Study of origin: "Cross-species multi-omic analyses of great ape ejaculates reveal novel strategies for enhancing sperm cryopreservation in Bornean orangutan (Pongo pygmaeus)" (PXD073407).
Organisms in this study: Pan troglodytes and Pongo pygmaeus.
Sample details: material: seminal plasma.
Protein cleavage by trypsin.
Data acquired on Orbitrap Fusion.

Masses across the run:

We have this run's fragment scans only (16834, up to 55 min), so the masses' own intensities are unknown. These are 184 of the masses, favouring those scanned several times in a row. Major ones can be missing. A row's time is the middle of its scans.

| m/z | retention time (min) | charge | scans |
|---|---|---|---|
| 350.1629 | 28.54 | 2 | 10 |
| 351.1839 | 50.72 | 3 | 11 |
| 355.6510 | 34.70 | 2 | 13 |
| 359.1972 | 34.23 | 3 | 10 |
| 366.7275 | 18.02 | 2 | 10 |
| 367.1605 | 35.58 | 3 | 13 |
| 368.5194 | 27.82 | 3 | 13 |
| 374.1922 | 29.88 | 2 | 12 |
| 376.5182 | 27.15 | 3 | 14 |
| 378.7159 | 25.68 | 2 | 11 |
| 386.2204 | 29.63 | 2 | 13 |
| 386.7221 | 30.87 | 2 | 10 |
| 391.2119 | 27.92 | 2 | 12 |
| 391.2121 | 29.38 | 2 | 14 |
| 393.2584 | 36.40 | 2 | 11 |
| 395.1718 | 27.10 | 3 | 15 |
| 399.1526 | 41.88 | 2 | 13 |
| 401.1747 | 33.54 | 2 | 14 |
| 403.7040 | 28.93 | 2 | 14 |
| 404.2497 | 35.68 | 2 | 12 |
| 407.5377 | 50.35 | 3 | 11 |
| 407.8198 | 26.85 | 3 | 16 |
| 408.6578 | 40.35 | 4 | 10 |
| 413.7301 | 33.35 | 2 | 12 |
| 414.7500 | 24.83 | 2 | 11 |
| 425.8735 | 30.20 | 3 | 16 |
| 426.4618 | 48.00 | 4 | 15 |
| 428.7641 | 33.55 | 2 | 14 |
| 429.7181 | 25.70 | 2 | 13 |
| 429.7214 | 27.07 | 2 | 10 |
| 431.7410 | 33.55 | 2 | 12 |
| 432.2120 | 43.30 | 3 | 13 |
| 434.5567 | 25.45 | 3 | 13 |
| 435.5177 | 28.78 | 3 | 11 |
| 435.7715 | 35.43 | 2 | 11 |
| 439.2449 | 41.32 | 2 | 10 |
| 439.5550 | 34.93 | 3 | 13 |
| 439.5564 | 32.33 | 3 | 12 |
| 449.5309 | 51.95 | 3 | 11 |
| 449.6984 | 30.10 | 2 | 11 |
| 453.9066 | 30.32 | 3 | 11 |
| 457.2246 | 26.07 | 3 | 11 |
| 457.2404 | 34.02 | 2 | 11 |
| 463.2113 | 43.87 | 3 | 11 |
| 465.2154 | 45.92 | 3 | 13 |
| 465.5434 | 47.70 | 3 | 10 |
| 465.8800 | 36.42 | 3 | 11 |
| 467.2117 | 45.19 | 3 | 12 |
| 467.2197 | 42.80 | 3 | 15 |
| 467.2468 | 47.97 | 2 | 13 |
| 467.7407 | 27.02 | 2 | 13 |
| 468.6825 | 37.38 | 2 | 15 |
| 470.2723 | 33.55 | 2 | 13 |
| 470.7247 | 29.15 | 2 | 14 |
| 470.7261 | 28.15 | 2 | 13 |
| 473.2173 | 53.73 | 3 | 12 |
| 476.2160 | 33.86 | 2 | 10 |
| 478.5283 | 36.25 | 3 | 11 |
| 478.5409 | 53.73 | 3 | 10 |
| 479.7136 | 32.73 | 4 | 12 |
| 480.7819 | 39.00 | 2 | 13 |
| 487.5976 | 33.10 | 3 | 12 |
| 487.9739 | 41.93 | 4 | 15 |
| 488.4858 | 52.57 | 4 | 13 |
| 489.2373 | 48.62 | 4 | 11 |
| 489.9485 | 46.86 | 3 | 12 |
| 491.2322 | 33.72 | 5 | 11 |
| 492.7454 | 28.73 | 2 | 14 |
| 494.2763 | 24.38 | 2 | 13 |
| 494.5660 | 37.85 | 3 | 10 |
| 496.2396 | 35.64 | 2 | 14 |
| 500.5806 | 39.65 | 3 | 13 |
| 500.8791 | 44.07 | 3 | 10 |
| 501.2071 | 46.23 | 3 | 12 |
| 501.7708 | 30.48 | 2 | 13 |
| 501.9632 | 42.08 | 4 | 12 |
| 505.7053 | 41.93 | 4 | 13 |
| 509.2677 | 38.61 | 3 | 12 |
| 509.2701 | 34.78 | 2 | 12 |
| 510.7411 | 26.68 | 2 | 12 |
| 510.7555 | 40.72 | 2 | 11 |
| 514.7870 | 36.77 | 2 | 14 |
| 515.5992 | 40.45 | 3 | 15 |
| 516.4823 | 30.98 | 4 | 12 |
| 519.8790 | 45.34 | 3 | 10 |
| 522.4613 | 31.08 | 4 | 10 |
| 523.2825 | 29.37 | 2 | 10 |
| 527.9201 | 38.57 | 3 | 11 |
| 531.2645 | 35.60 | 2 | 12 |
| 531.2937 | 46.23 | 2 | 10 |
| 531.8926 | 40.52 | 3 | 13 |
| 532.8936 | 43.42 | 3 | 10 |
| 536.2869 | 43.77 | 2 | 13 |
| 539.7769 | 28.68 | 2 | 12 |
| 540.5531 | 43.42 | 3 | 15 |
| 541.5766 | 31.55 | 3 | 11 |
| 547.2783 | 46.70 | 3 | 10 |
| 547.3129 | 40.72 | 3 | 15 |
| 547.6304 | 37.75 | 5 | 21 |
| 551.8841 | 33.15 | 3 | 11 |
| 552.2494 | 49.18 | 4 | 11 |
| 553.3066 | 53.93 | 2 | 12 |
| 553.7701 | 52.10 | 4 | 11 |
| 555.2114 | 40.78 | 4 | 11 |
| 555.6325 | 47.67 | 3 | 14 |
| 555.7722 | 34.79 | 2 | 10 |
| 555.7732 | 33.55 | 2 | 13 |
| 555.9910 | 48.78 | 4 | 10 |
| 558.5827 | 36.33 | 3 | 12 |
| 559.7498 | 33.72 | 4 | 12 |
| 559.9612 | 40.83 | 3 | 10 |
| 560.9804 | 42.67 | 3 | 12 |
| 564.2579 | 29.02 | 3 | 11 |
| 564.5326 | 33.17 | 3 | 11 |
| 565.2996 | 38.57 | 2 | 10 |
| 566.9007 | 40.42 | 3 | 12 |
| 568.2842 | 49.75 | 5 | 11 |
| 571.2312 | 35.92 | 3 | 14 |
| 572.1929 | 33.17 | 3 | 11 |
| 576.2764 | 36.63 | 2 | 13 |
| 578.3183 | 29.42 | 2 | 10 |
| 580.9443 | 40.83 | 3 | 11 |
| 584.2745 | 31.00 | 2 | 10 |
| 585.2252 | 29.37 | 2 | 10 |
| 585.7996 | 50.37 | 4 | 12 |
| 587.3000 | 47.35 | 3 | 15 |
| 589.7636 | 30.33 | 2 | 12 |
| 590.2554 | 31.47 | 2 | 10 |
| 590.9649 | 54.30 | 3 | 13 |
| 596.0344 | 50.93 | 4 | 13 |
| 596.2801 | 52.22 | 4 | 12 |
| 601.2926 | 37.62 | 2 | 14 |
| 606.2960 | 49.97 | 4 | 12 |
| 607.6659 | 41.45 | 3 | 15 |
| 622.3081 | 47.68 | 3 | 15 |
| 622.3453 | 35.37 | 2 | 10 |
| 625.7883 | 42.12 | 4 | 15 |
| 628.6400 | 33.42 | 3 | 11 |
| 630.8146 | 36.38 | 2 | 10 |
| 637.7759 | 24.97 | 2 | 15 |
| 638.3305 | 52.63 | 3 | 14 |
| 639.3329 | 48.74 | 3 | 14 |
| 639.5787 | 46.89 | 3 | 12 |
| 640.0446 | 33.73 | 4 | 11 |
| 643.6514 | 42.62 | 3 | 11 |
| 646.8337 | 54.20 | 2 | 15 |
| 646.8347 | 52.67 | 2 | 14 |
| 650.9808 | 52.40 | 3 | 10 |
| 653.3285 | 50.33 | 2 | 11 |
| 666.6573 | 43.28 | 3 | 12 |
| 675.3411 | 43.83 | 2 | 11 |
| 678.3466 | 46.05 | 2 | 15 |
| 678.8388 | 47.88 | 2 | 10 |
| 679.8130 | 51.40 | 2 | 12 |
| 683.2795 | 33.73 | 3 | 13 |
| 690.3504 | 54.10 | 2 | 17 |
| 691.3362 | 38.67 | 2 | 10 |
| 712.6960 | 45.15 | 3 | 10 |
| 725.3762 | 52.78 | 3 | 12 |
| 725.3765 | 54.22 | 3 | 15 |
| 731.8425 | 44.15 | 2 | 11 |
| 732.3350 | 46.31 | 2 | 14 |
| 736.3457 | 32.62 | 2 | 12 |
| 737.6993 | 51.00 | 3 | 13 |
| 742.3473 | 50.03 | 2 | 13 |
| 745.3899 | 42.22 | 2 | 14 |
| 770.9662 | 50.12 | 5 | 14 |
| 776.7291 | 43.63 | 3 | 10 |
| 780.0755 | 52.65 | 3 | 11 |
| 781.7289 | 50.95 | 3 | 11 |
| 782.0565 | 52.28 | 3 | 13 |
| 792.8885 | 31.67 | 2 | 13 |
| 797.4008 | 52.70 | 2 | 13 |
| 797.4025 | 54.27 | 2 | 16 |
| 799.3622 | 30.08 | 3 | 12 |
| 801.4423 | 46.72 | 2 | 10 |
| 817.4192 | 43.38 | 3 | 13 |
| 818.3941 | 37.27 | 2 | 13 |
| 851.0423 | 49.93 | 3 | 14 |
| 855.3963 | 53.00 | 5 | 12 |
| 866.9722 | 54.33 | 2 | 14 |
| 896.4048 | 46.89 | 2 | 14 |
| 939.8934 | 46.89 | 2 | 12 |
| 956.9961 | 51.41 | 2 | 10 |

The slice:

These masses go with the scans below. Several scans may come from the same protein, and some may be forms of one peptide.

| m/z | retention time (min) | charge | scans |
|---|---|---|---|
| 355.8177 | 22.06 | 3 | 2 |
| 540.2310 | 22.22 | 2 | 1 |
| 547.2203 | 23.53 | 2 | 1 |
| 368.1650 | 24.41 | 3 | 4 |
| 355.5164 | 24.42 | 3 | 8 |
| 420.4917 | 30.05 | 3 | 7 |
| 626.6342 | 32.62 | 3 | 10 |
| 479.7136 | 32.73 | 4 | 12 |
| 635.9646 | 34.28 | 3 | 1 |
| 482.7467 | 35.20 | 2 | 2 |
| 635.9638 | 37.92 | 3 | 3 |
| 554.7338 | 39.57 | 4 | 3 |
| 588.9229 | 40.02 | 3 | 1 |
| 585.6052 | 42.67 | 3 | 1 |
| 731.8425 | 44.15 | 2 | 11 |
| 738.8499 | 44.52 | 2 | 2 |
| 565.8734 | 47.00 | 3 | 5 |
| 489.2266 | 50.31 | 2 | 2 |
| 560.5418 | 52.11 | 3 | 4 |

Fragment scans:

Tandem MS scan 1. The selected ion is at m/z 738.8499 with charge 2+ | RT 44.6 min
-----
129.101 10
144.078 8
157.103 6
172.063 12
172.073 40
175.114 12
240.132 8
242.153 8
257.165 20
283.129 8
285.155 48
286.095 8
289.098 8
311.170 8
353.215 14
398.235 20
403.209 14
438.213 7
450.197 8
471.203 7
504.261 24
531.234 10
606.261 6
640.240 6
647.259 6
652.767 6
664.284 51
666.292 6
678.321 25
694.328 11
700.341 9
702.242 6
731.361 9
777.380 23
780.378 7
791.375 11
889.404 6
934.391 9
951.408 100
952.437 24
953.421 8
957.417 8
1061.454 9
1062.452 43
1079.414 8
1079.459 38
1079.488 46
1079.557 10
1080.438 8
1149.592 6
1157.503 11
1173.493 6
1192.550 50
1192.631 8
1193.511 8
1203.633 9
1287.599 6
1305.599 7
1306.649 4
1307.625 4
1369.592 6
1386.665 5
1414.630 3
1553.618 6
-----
Ion assignments:
403.21 y(4)
504.26 y(5)
664.28 y(6)
777.38 y(7)
951.41 y(8)
1079.46 y(9)
1192.55 y(10)
172.07 b(2)
285.16 b(3)
398.24 b(4)
700.34 b(6)
647.26 y(6)-NH3
934.39 y(8)-NH3
1061.45 y(9)-H2O
1062.45 y(9)-NH3
531.23 y(9)-H2O++
144.08 a(2)
257.17 a(3)
Leading candidate: GNLLQC(pam)IC(cam)TGNGR (probable)
From: Fibronectin (FN1, A0A6D2WFV4)

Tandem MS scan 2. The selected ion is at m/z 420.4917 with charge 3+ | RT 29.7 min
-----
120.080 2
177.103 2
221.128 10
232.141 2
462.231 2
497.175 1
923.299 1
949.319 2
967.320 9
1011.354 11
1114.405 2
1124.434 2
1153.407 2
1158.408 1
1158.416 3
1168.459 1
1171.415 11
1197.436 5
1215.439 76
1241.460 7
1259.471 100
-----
Ion assignments:
232.14 y(2)
1011.35 y(8)
1158.42 y(9)
497.18 y(8)-H2O++
221.13 a(2)
1259.47 p
120.08 imm. F
Leading candidate: TFYSC(cam)TTEGR plus a calcium ion in place of two protons (+37.947 Da), site not determined (uncertain)
From: Fibronectin (FN1, A0A6D2WFV4), if the peptide is right

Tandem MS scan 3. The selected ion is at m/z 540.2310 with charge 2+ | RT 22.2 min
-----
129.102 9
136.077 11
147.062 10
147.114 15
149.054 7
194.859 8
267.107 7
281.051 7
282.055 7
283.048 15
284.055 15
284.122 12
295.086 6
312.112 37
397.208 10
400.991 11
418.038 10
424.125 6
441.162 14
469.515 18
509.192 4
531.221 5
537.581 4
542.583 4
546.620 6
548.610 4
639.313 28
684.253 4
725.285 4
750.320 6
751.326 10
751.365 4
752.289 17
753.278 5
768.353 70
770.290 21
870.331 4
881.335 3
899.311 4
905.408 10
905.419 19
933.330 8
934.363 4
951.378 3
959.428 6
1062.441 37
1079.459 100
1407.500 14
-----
Ion assignments:
147.11 y(1)
397.21 y(3)
639.31 y(6)
768.35 y(7)
905.41 y(8)
312.11 b(2)
441.16 b(3)
770.29 b(7)
129.10 y(1)-H2O
751.33 y(7)-NH3
752.29 b(7)-H2O
147.06 a(1)
284.12 a(2)
531.22 p-H2O++
1079.46 p
267.11 HE internal
136.08 imm. Y
Leading candidate: C(pam)HEGGQSYK (probable)
From: Fibronectin (FN1, A0A6D2WFV4)

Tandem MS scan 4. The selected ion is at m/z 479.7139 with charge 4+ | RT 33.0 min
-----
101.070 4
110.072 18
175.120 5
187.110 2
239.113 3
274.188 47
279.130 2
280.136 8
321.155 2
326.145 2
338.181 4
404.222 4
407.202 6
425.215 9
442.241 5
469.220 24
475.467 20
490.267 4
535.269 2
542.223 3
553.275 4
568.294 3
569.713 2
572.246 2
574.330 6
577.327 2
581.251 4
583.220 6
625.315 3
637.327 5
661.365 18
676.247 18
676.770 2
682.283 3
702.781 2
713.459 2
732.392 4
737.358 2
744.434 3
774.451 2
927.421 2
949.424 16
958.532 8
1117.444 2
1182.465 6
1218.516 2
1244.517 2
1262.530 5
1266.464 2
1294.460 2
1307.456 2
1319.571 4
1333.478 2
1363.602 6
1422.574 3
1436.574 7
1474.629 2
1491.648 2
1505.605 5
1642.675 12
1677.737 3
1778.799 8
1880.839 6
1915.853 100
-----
Ion assignments: -
Leading candidate: no reliable match

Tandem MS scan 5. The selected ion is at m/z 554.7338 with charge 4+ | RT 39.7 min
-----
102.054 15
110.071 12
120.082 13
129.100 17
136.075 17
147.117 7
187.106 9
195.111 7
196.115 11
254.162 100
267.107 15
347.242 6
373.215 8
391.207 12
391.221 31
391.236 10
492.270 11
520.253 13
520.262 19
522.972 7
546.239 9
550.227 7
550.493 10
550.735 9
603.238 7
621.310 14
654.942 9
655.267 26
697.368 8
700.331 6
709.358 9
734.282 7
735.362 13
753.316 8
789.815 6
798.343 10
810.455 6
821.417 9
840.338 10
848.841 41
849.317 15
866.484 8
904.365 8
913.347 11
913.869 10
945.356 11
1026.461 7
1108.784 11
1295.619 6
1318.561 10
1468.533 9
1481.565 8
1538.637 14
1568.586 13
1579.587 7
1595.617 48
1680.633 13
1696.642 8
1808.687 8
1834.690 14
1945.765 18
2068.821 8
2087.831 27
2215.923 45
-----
Ion assignments:
1481.57 y(12)
1538.64 y(13)
1595.62 y(14)
848.84 y(15)++
913.35 y(16)++
654.94 y(17)+++
254.16 b(2)
391.22 b(3)
196.12 b(3)++
520.26 b(4)
621.31 b(5)
735.36 b(7)
655.27 b(11)++
187.11 y(2)-NH3
789.82 y(14)-NH3++
840.34 y(15)-NH3++
1808.69 y(16)-NH3
904.37 y(16)-H2O++
1945.77 y(17)-NH3
373.22 b(3)-H2O
492.27 a(4)
550.23 p-H2O++++
550.49 p-NH3++++
2215.92 p
267.11 HE internal
102.05 imm. E
110.07 imm. H
136.08 imm. Y
Leading candidate: RPHETGGYMLEC(cam)VC(cam)LGNGK plus a calcium ion in place of two protons (+37.947 Da), site not determined (uncertain)
From: Fibronectin (FN1, A0A6D2WFV4), if the peptide is right

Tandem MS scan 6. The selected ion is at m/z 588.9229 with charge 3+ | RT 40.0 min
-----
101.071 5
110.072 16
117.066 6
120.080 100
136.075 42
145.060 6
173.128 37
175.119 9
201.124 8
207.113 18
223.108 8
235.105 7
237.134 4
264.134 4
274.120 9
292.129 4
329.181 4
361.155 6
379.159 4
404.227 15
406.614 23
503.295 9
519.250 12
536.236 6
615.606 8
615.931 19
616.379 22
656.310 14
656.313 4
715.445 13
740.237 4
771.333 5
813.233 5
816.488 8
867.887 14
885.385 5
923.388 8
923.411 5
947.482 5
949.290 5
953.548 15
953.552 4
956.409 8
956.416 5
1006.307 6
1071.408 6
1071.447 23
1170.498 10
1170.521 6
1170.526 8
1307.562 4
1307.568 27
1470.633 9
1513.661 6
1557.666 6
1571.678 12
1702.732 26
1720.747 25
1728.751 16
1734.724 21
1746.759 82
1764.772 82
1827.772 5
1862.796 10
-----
Ion assignments:
175.12 y(1)
404.23 y(3)
503.30 y(4)
616.38 y(5)
715.45 y(6)
816.49 y(7)
953.55 y(8)
949.29 b(7)
223.11 a(2)
1764.77 p
329.18 VQT internal
101.07 imm. Q
110.07 imm. H
120.08 imm. F
136.08 imm. Y
Leading candidate: YSFC(cam)TDHTVLVQTR with a calcium ion in place of two protons (+37.947 Da) (unlocalised) (favoured)
From: Fibronectin (FN1, A0A6D2WFV4), if the peptide is right

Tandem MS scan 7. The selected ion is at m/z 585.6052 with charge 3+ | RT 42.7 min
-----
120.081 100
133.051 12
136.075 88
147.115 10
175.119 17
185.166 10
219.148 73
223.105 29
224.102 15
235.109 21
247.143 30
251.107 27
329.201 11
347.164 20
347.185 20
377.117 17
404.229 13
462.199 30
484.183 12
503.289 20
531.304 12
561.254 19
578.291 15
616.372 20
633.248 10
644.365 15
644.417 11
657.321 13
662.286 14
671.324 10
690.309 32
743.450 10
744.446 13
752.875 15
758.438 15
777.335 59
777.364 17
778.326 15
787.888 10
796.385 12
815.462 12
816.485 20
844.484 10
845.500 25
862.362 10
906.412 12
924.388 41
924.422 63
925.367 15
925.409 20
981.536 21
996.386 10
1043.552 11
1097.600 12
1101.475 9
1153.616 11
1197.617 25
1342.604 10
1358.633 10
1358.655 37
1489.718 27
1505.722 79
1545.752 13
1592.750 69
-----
Ion assignments:
175.12 y(1)
404.23 y(3)
503.29 y(4)
616.37 y(5)
844.48 y(7)
981.54 y(8)
1197.62 y(10)
752.88 y(12)++
796.39 y(13)++
251.11 b(2)
223.11 a(2)
120.08 imm. F
136.08 imm. Y
Leading candidate: YSFC(cam)TDHT(fo)VLVQTR (uncertain) / YSFC(cam)T(fo)DHTVLVQTR (outside chance)
The peaks do not settle the modification site.
From: Fibronectin (FN1, A0A6D2WFV4), if the peptide is right

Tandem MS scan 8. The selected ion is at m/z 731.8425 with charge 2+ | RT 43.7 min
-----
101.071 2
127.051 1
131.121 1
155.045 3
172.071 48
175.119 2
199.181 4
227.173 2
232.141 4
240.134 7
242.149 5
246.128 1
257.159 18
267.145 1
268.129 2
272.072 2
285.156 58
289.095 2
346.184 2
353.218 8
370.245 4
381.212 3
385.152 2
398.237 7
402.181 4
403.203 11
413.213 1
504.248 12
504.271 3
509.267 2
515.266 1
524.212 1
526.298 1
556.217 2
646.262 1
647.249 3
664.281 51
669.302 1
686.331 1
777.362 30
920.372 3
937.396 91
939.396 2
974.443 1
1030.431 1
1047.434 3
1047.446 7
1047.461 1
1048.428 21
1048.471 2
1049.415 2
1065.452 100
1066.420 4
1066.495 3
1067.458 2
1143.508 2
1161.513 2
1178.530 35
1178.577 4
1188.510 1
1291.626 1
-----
Compared with scan 1, this peptide measures about 14.01 Da lighter. Shared peaks include that scan's b(2), b(3), b(4), y(4), y(6) and y(7). Moved by the same mass: that scan's b(6) to 686.33, y(8) to 937.40, y(9) to 1065.45, y(10) to 1178.53.
Ion assignments:
175.12 y(1)
232.14 y(2)
346.18 y(3)
403.20 y(4)
504.25 y(5)
664.28 y(6)
777.36 y(7)
937.40 y(8)
1065.45 y(9)
1178.53 y(10)
1291.63 y(11)
172.07 b(2)
285.16 b(3)
398.24 b(4)
526.30 b(5)
686.33 b(6)
646.26 y(6)-H2O
647.25 y(6)-NH3
920.37 y(8)-NH3
1047.45 y(9)-H2O
1048.43 y(9)-NH3
1161.51 y(10)-NH3
155.05 b(2)-NH3
267.15 b(3)-H2O
268.13 b(3)-NH3
381.21 b(4)-NH3
509.27 b(5)-NH3
669.30 b(6)-NH3
257.16 a(3)
370.25 a(4)
199.18 LL-CO internal
227.17 LL internal
242.15 LQ internal
289.10 QC(cam) internal
402.18 LQC(cam) internal
515.27 LLQC(cam) internal
101.07 imm. Q
Leading candidate: GNLLQC(cam)IC(cam)TGNGR (secure)
From: Fibronectin (FN1, A0A6D2WFV4)

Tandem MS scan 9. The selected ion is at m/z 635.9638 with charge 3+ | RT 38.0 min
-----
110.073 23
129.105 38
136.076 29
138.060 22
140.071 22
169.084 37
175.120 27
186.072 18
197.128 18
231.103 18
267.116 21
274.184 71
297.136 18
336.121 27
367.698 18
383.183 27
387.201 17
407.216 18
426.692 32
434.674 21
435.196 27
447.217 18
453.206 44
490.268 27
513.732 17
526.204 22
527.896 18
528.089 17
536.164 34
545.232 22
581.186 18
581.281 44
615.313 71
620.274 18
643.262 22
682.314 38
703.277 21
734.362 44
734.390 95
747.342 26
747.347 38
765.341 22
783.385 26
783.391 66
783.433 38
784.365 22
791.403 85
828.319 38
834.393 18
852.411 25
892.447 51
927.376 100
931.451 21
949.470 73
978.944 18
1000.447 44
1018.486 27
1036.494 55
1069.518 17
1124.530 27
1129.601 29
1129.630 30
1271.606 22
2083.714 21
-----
Ion assignments:
175.12 y(1)
274.18 y(2)
490.27 y(4)
734.39 y(6)
367.70 y(6)++
791.40 y(7)
892.45 y(8)
949.47 y(9)
1036.49 y(10)
834.39 y(16)++
453.21 b(4)
682.31 b(6)
387.20 y(7)-H2O++
931.45 y(9)-H2O
1018.49 y(10)-H2O
435.20 b(4)-H2O
765.34 b(7)-H2O
383.18 b(7)-H2O++
426.69 b(8)-H2O++
110.07 imm. H
Leading candidate: HTS(fo)VQTTSSGTGPFTDVR (uncertain) / (fo)-HTSVQTTSSGTGPFTDVR (outside chance) / HT(fo)SVQTTSSGTGPFTDVR (outside chance)
The peaks do not settle the modification site.
From: Fibronectin (FN1, A0A6D2WFV4)

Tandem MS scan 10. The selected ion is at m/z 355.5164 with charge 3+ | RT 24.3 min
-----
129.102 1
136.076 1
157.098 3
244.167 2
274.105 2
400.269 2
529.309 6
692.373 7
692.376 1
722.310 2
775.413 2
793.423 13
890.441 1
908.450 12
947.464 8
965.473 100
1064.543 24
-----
Ion assignments:
244.17 y(2)
400.27 y(3)
529.31 y(4)
692.37 y(5)
793.42 y(6)
908.45 y(7)
965.47 y(8)
157.10 b(2)
775.41 y(6)-H2O
890.44 y(7)-H2O
947.46 y(8)-H2O
129.10 a(2)
1064.54 p
274.11 GDT internal
136.08 imm. Y
Leading candidate: VGDTYERPK (secure)
From: Fibronectin (FN1, A0A6D2WFV4)

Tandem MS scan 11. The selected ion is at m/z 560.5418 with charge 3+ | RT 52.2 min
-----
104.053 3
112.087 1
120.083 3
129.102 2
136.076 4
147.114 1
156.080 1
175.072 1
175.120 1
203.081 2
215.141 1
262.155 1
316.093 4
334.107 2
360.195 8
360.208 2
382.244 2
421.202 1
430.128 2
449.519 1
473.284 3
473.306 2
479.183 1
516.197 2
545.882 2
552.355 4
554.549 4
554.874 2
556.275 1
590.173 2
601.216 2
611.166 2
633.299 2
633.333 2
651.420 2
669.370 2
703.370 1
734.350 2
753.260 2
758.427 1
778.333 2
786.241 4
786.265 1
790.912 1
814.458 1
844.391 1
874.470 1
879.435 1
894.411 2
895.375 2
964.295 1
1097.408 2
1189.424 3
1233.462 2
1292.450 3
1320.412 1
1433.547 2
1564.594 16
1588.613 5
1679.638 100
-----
Ion assignments:
175.12 y(1)
360.20 y(4)
473.28 y(5)
734.35 y(7)
1233.46 y(10)
1564.59 y(13)
334.11 b(3)
786.24 b(6)
1320.41 b(10)
316.09 b(3)-H2O
175.07 a(2)
554.55 p-H2O+++
554.87 p-NH3+++
104.05 imm. M
112.09 imm. R-NH3
Leading candidate: DSMIWDC(cam)TC(cam)IGAGR + a calcium ion in place of two protons (+37.947 Da) (site open) (probable)
From: Fibronectin (FN1, A0A6D2WFV4)

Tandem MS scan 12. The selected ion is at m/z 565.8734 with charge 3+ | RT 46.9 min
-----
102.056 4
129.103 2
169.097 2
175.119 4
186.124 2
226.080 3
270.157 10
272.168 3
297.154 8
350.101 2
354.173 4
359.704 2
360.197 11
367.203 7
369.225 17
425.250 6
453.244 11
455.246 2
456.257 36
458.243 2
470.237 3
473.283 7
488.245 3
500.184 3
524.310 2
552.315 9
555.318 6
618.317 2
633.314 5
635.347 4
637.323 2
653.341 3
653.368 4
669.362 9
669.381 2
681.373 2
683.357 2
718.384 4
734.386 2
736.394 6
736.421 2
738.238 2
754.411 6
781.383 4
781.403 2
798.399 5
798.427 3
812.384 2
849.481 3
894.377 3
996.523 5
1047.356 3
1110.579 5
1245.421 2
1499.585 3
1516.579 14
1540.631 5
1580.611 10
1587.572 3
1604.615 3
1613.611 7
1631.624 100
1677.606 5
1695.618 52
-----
Compared with scan 11, this peptide measures about 15.99 Da heavier. The peaks in common include that scan's y(1), y(4) and y(5). Moved by the same mass: scan 11's b(3) to 350.10, y(13) to 1580.61.
Ion assignments:
175.12 y(1)
360.20 y(4)
473.28 y(5)
633.31 y(6)
894.38 y(8)
1047.36 y(9)
1580.61 y(13)
350.10 b(3)
456.26 y(5)-NH3
738.24 b(6)-CH4SO
1695.62 p
Leading candidate: DSM(ox)IWDC(cam)TC(cam)IGAGR, carrying a calcium ion in place of two protons (+37.947 Da) at an undetermined site (probable)
From: Fibronectin (FN1, A0A6D2WFV4)

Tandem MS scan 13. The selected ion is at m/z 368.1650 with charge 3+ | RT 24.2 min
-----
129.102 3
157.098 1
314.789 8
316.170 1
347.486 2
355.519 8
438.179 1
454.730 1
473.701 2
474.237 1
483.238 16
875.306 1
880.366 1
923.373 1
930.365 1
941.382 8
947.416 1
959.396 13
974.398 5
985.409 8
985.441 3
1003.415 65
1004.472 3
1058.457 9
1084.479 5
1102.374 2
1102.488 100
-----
Ion assignments: -
Leading candidate: unknown

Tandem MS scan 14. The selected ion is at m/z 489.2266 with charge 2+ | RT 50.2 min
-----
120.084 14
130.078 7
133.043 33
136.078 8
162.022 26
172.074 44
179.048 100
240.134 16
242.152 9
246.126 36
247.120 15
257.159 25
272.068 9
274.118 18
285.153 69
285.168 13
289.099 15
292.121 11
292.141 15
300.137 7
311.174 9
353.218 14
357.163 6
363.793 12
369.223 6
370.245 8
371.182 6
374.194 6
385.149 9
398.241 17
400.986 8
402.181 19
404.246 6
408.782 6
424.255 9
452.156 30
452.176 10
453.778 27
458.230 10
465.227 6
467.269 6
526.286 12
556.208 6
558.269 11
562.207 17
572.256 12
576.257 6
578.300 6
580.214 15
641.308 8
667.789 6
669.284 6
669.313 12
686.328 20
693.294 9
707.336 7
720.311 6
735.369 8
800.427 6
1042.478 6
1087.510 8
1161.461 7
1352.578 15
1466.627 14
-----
Relative to scan 8, this peptide measures about 485.23 Da lighter. Recurring here: that scan's b(2), b(3), b(4), b(5) and b(6). Shifted by that mass: that scan's y(6) to 179.05 (y(1) here), y(8) to 452.16 (y(3) here), y(9) to 580.21 (y(4) here), y(10) to 693.29 (y(5) here).
Ion assignments:
179.05 y(1)
452.16 y(3)
580.21 y(4)
693.29 y(5)
172.07 b(2)
285.15 b(3)
398.24 b(4)
526.29 b(5)
686.33 b(6)
274.12 y(2)-H2O
562.21 y(4)-H2O
669.31 b(6)-NH3
257.16 a(3)
370.25 a(4)
133.04 imm. C(cam)
Leading candidate: GNLLQC(cam)IC(cam) (secure)
From: Fibronectin (FN1, A0A6D2WFV4)

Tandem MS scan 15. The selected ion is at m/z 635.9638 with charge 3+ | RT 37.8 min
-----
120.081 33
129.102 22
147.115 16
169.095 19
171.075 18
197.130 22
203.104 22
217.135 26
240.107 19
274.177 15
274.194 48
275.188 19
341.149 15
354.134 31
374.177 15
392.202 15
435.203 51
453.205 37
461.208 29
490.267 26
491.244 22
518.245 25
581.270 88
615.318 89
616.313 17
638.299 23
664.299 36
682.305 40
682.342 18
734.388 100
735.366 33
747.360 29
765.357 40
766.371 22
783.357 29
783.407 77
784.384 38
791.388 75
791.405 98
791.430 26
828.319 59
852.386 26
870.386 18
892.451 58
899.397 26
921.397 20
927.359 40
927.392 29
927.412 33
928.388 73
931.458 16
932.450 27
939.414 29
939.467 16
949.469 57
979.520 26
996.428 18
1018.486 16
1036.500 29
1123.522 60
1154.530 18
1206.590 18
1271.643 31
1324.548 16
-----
Ion assignments:
490.27 y(4)
734.39 y(6)
791.41 y(7)
892.45 y(8)
949.47 y(9)
1036.50 y(10)
1123.52 y(11)
354.13 b(3)
453.21 b(4)
581.27 b(5)
682.31 b(6)
783.36 b(7)
870.39 b(8)
931.46 y(9)-H2O
932.45 y(9)-NH3
1018.49 y(10)-H2O
1206.59 y(12)-H2O
435.20 b(4)-H2O
664.30 b(6)-H2O
765.36 b(7)-H2O
852.39 b(8)-H2O
939.41 b(9)-H2O
996.43 b(10)-H2O
1154.53 b(12)-H2O
120.08 imm. F
Leading candidate: HTS(fo)VQTTSSGTGPFTDVR (uncertain) / (fo)-HTSVQTTSSGTGPFTDVR (outside chance) / HT(fo)SVQTTSSGTGPFTDVR (outside chance)
The peaks do not settle the modification site.
From: Fibronectin (FN1, A0A6D2WFV4)

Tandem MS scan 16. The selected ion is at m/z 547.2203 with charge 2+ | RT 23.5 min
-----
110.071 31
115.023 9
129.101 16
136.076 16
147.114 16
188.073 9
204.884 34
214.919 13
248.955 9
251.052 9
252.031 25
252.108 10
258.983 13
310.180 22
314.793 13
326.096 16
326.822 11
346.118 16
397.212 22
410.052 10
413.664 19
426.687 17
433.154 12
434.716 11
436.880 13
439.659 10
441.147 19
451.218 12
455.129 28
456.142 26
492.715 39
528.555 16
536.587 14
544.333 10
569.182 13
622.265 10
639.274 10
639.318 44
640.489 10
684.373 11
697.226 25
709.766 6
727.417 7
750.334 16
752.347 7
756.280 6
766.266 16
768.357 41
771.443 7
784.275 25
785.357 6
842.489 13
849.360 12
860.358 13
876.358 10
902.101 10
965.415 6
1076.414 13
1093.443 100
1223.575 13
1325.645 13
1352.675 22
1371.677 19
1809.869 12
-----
Relative to scan 3, this peptide measures about 13.98 Da heavier. Recurring here: that scan's y(1), y(3), y(6) and y(7). Shifted by that mass: that scan's b(2) to 326.10, b(7) to 784.28.
Ion assignments:
147.11 y(1)
310.18 y(2)
397.21 y(3)
639.32 y(6)
768.36 y(7)
326.10 b(2)
569.18 b(5)
784.28 b(7)
766.27 b(7)-H2O
756.28 a(7)
1093.44 p
110.07 imm. H
136.08 imm. Y
Leading candidate: (fo)-C(cam)HEGGQSYK (probable)
From: Fibronectin (FN1, A0A6D2WFV4)

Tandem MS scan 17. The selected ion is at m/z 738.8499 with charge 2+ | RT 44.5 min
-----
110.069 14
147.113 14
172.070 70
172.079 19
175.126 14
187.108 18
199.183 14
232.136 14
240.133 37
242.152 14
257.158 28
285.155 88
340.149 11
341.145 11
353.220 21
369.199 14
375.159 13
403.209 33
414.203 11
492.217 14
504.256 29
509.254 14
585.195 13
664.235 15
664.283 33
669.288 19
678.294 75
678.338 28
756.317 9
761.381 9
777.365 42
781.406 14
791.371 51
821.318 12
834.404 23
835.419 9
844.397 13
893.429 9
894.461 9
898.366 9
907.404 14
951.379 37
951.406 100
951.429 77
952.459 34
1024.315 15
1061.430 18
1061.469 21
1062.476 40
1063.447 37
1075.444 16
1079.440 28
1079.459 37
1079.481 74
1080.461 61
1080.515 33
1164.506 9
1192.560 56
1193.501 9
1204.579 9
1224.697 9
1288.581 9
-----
Same precursor as scan 1 and at about the same time. A modification may sit on another residue here, which would move the fragments between the two sites. Shared peaks include scan 1's b(2), b(3), y(4), y(5), y(8), y(9) and y(10).
Ion assignments:
232.14 y(2)
403.21 y(4)
504.26 y(5)
678.29 y(6)
791.37 y(7)
951.41 y(8)
1079.48 y(9)
1192.56 y(10)
172.07 b(2)
285.16 b(3)
1061.47 y(9)-H2O
781.41 b(7)-H2O
257.16 a(3)
Leading candidate: GNLLQC(cam)IC(pam)TGNGR (probable)
From: Fibronectin (FN1, A0A6D2WFV4)

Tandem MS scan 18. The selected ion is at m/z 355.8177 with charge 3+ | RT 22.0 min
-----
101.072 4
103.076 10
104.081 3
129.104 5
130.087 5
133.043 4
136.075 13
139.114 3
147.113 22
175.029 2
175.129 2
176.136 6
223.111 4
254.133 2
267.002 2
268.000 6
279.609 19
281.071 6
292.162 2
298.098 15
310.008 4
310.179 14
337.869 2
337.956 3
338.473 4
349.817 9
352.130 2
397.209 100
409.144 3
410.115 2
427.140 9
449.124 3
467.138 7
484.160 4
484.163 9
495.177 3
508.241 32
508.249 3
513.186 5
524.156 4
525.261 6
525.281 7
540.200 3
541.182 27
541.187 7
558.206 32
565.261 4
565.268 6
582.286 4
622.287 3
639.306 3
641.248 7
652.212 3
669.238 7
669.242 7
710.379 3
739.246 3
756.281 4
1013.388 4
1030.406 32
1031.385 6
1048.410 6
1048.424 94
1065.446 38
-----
Against scan 3, the neutral mass is about 14.02 Da lighter. Recurring here: scan 3's y(1), y(3) and y(6). Shifted by that mass: scan 3's b(2) to 298.10, b(3) to 427.14, b(7) to 756.28.
Ion assignments:
147.11 y(1)
310.18 y(2)
397.21 y(3)
525.26 y(4)
582.29 y(5)
639.31 y(6)
298.10 b(2)
427.14 b(3)
484.16 b(4)
541.18 b(5)
669.24 b(6)
756.28 b(7)
130.09 y(1)-NH3
508.24 y(4)-NH3
254.13 y(4)-H2O++
565.26 y(5)-NH3
622.29 y(6)-NH3
652.21 b(6)-NH3
739.25 b(7)-NH3
133.04 a(1)
513.19 a(5)
641.25 a(6)
349.82 p-H2O+++
1065.45 p
101.07 imm. Q
136.08 imm. Y
Leading candidate: C(cam)HEGGQSYK (secure)
From: Fibronectin (FN1, A0A6D2WFV4)

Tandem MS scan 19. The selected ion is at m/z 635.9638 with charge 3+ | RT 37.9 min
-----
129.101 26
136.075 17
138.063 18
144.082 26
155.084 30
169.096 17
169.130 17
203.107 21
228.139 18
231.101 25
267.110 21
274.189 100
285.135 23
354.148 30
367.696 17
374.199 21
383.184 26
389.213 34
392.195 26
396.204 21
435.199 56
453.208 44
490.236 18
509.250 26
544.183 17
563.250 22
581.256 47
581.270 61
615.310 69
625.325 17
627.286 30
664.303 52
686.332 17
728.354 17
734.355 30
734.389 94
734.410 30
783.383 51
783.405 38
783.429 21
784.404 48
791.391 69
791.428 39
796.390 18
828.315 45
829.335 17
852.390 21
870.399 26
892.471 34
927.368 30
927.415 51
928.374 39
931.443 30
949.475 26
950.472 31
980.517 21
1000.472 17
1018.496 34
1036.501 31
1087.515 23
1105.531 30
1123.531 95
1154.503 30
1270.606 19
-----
Ion assignments:
274.19 y(2)
389.21 y(3)
734.39 y(6)
367.70 y(6)++
791.39 y(7)
396.20 y(7)++
949.48 y(9)
1036.50 y(10)
1123.53 y(11)
267.11 b(2)
453.21 b(4)
581.27 b(5)
870.40 b(8)
1018.50 y(10)-H2O
1105.53 y(11)-H2O
435.20 b(4)-H2O
563.25 b(5)-H2O
664.30 b(6)-H2O
383.18 b(7)-H2O++
852.39 b(8)-H2O
1154.50 b(12)-H2O
Leading candidate: HT(fo)SVQTTSSGTGPFTDVR (uncertain) / (fo)-HTSVQTTSSGTGPFTDVR (outside chance) / HTS(fo)VQTTSSGTGPFTDVR (outside chance)
The peaks do not settle the modification site.
From: Fibronectin (FN1, A0A6D2WFV4)

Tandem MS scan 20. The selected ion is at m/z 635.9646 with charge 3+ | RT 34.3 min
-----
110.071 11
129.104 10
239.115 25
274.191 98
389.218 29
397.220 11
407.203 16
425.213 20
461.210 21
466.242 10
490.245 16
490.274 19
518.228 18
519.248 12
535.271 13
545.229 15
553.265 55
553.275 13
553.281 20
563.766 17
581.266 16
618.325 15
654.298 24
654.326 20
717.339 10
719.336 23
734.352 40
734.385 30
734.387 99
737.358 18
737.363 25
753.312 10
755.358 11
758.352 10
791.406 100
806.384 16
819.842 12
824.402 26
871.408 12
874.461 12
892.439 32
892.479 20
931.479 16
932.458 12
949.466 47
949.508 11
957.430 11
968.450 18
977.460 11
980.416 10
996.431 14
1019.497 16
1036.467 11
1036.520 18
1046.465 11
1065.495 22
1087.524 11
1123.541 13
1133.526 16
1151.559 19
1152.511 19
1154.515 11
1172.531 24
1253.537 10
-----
Ion assignments:
274.19 y(2)
389.22 y(3)
734.39 y(6)
791.41 y(7)
892.44 y(8)
949.47 y(9)
1036.52 y(10)
239.12 b(2)
425.21 b(4)
553.28 b(5)
654.33 b(6)
755.36 b(7)
957.43 b(9)
1172.53 b(12)
931.48 y(9)-H2O
932.46 y(9)-NH3
466.24 y(9)-H2O++
1019.50 y(10)-NH3
1133.53 y(11)-H2O
407.20 b(4)-H2O
535.27 b(5)-H2O
737.36 b(7)-H2O
996.43 b(10)-H2O
1154.52 b(12)-H2O
397.22 a(4)
110.07 imm. H
Leading candidate: HTSVQTTS(fo)SGTGPFTDVR (uncertain) / HTSVQTTSS(fo)GTGPFTDVR (outside chance) / HTSVQTT(fo)SSGTGPFTDVR (outside chance)
The peaks do not settle the modification site.
From: Fibronectin (FN1, A0A6D2WFV4)

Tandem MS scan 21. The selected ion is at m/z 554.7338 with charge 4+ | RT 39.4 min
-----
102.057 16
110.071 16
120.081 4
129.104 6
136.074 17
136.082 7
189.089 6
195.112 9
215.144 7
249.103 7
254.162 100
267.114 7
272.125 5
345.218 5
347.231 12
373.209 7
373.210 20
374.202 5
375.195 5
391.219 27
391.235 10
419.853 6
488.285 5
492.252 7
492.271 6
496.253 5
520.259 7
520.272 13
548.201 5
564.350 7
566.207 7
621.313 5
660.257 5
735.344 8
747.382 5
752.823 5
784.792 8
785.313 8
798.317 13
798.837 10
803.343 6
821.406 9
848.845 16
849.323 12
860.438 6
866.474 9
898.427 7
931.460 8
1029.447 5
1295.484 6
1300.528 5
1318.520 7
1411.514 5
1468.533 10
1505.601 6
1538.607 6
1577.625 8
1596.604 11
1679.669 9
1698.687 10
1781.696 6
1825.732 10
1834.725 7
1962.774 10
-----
Ion assignments:
375.20 y(4)
488.29 y(5)
747.38 y(7)
1318.52 y(11)
1538.61 y(13)
798.32 y(14)++
848.85 y(15)++
1825.73 y(16)
1962.77 y(17)
254.16 b(2)
391.22 b(3)
520.26 b(4)
621.31 b(5)
735.34 b(7)
898.43 b(8)
1029.45 b(9)
1300.53 y(11)-H2O
1577.63 y(14)-H2O
1679.67 y(15)-NH3
373.21 b(3)-H2O
110.07 imm. H
136.07 imm. Y
Leading candidate: RPHETGGYMLEC(cam)VC(cam)LGNGK plus a calcium ion in place of two protons (+37.947 Da), site not determined (probable)
From: Fibronectin (FN1, A0A6D2WFV4)

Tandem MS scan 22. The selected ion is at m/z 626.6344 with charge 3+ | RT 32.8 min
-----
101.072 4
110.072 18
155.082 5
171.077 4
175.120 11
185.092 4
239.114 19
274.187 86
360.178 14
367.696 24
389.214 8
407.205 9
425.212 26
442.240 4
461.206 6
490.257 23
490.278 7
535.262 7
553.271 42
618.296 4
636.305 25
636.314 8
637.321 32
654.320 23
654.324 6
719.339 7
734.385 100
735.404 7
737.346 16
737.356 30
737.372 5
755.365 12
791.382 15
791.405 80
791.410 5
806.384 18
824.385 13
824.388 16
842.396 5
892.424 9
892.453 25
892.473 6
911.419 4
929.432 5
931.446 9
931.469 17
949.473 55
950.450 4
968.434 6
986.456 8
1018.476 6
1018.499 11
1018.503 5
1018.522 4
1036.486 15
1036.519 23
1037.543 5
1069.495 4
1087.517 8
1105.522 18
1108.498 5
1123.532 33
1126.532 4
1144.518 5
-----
Ion assignments:
175.12 y(1)
274.19 y(2)
389.21 y(3)
490.26 y(4)
637.32 y(5)
734.39 y(6)
367.70 y(6)++
791.41 y(7)
892.45 y(8)
949.47 y(9)
1036.52 y(10)
1123.53 y(11)
239.11 b(2)
425.21 b(4)
553.27 b(5)
654.32 b(6)
755.37 b(7)
842.40 b(8)
929.43 b(9)
986.46 b(10)
1087.52 b(11)
1144.52 b(12)
931.47 y(9)-H2O
1018.50 y(10)-H2O
1105.52 y(11)-H2O
407.21 b(4)-H2O
535.26 b(5)-H2O
636.31 b(6)-H2O
737.36 b(7)-H2O
824.39 b(8)-H2O
911.42 b(9)-H2O
968.43 b(10)-H2O
1069.50 b(11)-H2O
1126.53 b(12)-H2O
155.08 GP internal
461.21 PFTD internal
101.07 imm. Q
110.07 imm. H
Leading candidate: HTSVQTTSSGTGPFTDVR (secure)
From: Fibronectin (FN1, A0A6D2WFV4)

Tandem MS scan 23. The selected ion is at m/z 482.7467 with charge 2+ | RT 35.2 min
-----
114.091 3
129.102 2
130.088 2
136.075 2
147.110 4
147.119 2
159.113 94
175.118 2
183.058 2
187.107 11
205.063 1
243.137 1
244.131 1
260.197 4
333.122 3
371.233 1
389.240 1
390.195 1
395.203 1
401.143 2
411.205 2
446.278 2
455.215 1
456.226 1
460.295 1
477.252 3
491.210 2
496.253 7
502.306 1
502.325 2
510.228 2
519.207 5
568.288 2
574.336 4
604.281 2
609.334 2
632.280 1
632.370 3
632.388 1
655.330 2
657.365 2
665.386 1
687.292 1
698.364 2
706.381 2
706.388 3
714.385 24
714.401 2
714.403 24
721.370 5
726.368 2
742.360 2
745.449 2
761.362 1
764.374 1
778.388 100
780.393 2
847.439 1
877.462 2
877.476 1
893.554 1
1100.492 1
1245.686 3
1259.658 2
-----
Ion assignments:
147.11 y(1)
260.20 y(2)
446.28 y(3)
574.34 y(4)
721.37 y(5)
778.39 y(6)
877.46 y(7)
187.11 b(2)
244.13 b(3)
129.10 y(1)-H2O
130.09 y(1)-NH3
761.36 y(6)-NH3
687.29 b(6)-H2O
159.11 a(2)
205.06 GM(ox) internal
333.12 GM(ox)Q internal
Leading candidate: SVGM(ox)QWLK (secure)
From: Fibronectin (FN1, A0A6D2WFV4)

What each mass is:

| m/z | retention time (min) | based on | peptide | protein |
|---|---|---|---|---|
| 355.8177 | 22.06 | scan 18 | C(cam)HEGGQSYK | FN1 |
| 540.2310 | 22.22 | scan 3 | C(pam)HEGGQSYK | FN1 |
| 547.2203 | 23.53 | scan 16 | (fo)-C(cam)HEGGQSYK | FN1 |
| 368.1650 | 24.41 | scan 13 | no label | - |
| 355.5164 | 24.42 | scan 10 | VGDTYERPK | FN1 |
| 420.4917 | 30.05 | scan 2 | TFYSC(cam)TTEGR and a calcium ion in place of two protons (+37.947 Da), position not fixed by the fragments (only a guess) | FN1, if the peptide is right |
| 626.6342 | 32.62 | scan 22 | HTSVQTTSSGTGPFTDVR | FN1 |
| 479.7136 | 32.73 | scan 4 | no label | - |
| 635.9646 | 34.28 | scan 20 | HTSVQTTS(fo)SGTGPFTDVR (site uncertain) | FN1 |
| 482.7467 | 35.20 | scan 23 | SVGM(ox)QWLK | FN1 |
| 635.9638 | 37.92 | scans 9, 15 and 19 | HT(fo)SVQTTSSGTGPFTDVR (site uncertain) | FN1 |
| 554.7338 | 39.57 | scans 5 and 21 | RPHETGGYMLEC(cam)VC(cam)LGNGK plus a calcium ion in place of two protons (+37.947 Da), site not determined | FN1 |
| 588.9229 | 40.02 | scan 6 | YSFC(cam)TDHTVLVQTR plus a calcium ion in place of two protons (+37.947 Da), site not determined (uncertain) | FN1, if the peptide is right |
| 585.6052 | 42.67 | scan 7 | YSFC(cam)TDHT(fo)VLVQTR (uncertain) | FN1, if the peptide is right |
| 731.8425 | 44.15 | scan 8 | GNLLQC(cam)IC(cam)TGNGR | FN1 |
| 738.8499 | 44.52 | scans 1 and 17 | GNLLQC(pam)IC(cam)TGNGR | FN1 |
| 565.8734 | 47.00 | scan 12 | DSM(ox)IWDC(cam)TC(cam)IGAGR with a calcium ion in place of two protons (+37.947 Da) (unlocalised) | FN1 |
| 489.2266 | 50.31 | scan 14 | GNLLQC(cam)IC(cam) | FN1 |
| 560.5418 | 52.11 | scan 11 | DSMIWDC(cam)TC(cam)IGAGR with a calcium ion in place of two protons (+37.947 Da); the site is not settled | FN1 |

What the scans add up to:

- Scans 1, 3, 8, 9, 10, 11, 12, 14, 15, 16, 17, 18, 19, 20, 21, 22 and 23: 8 peptides of Fibronectin (FN1, A0A6D2WFV4). These scans cover residues 108-130, 141-149, 156-174, 253-265, 273-290 and 317-324 of its 2477 residues. Scans 2, 5, 6 and 7 may belong here too.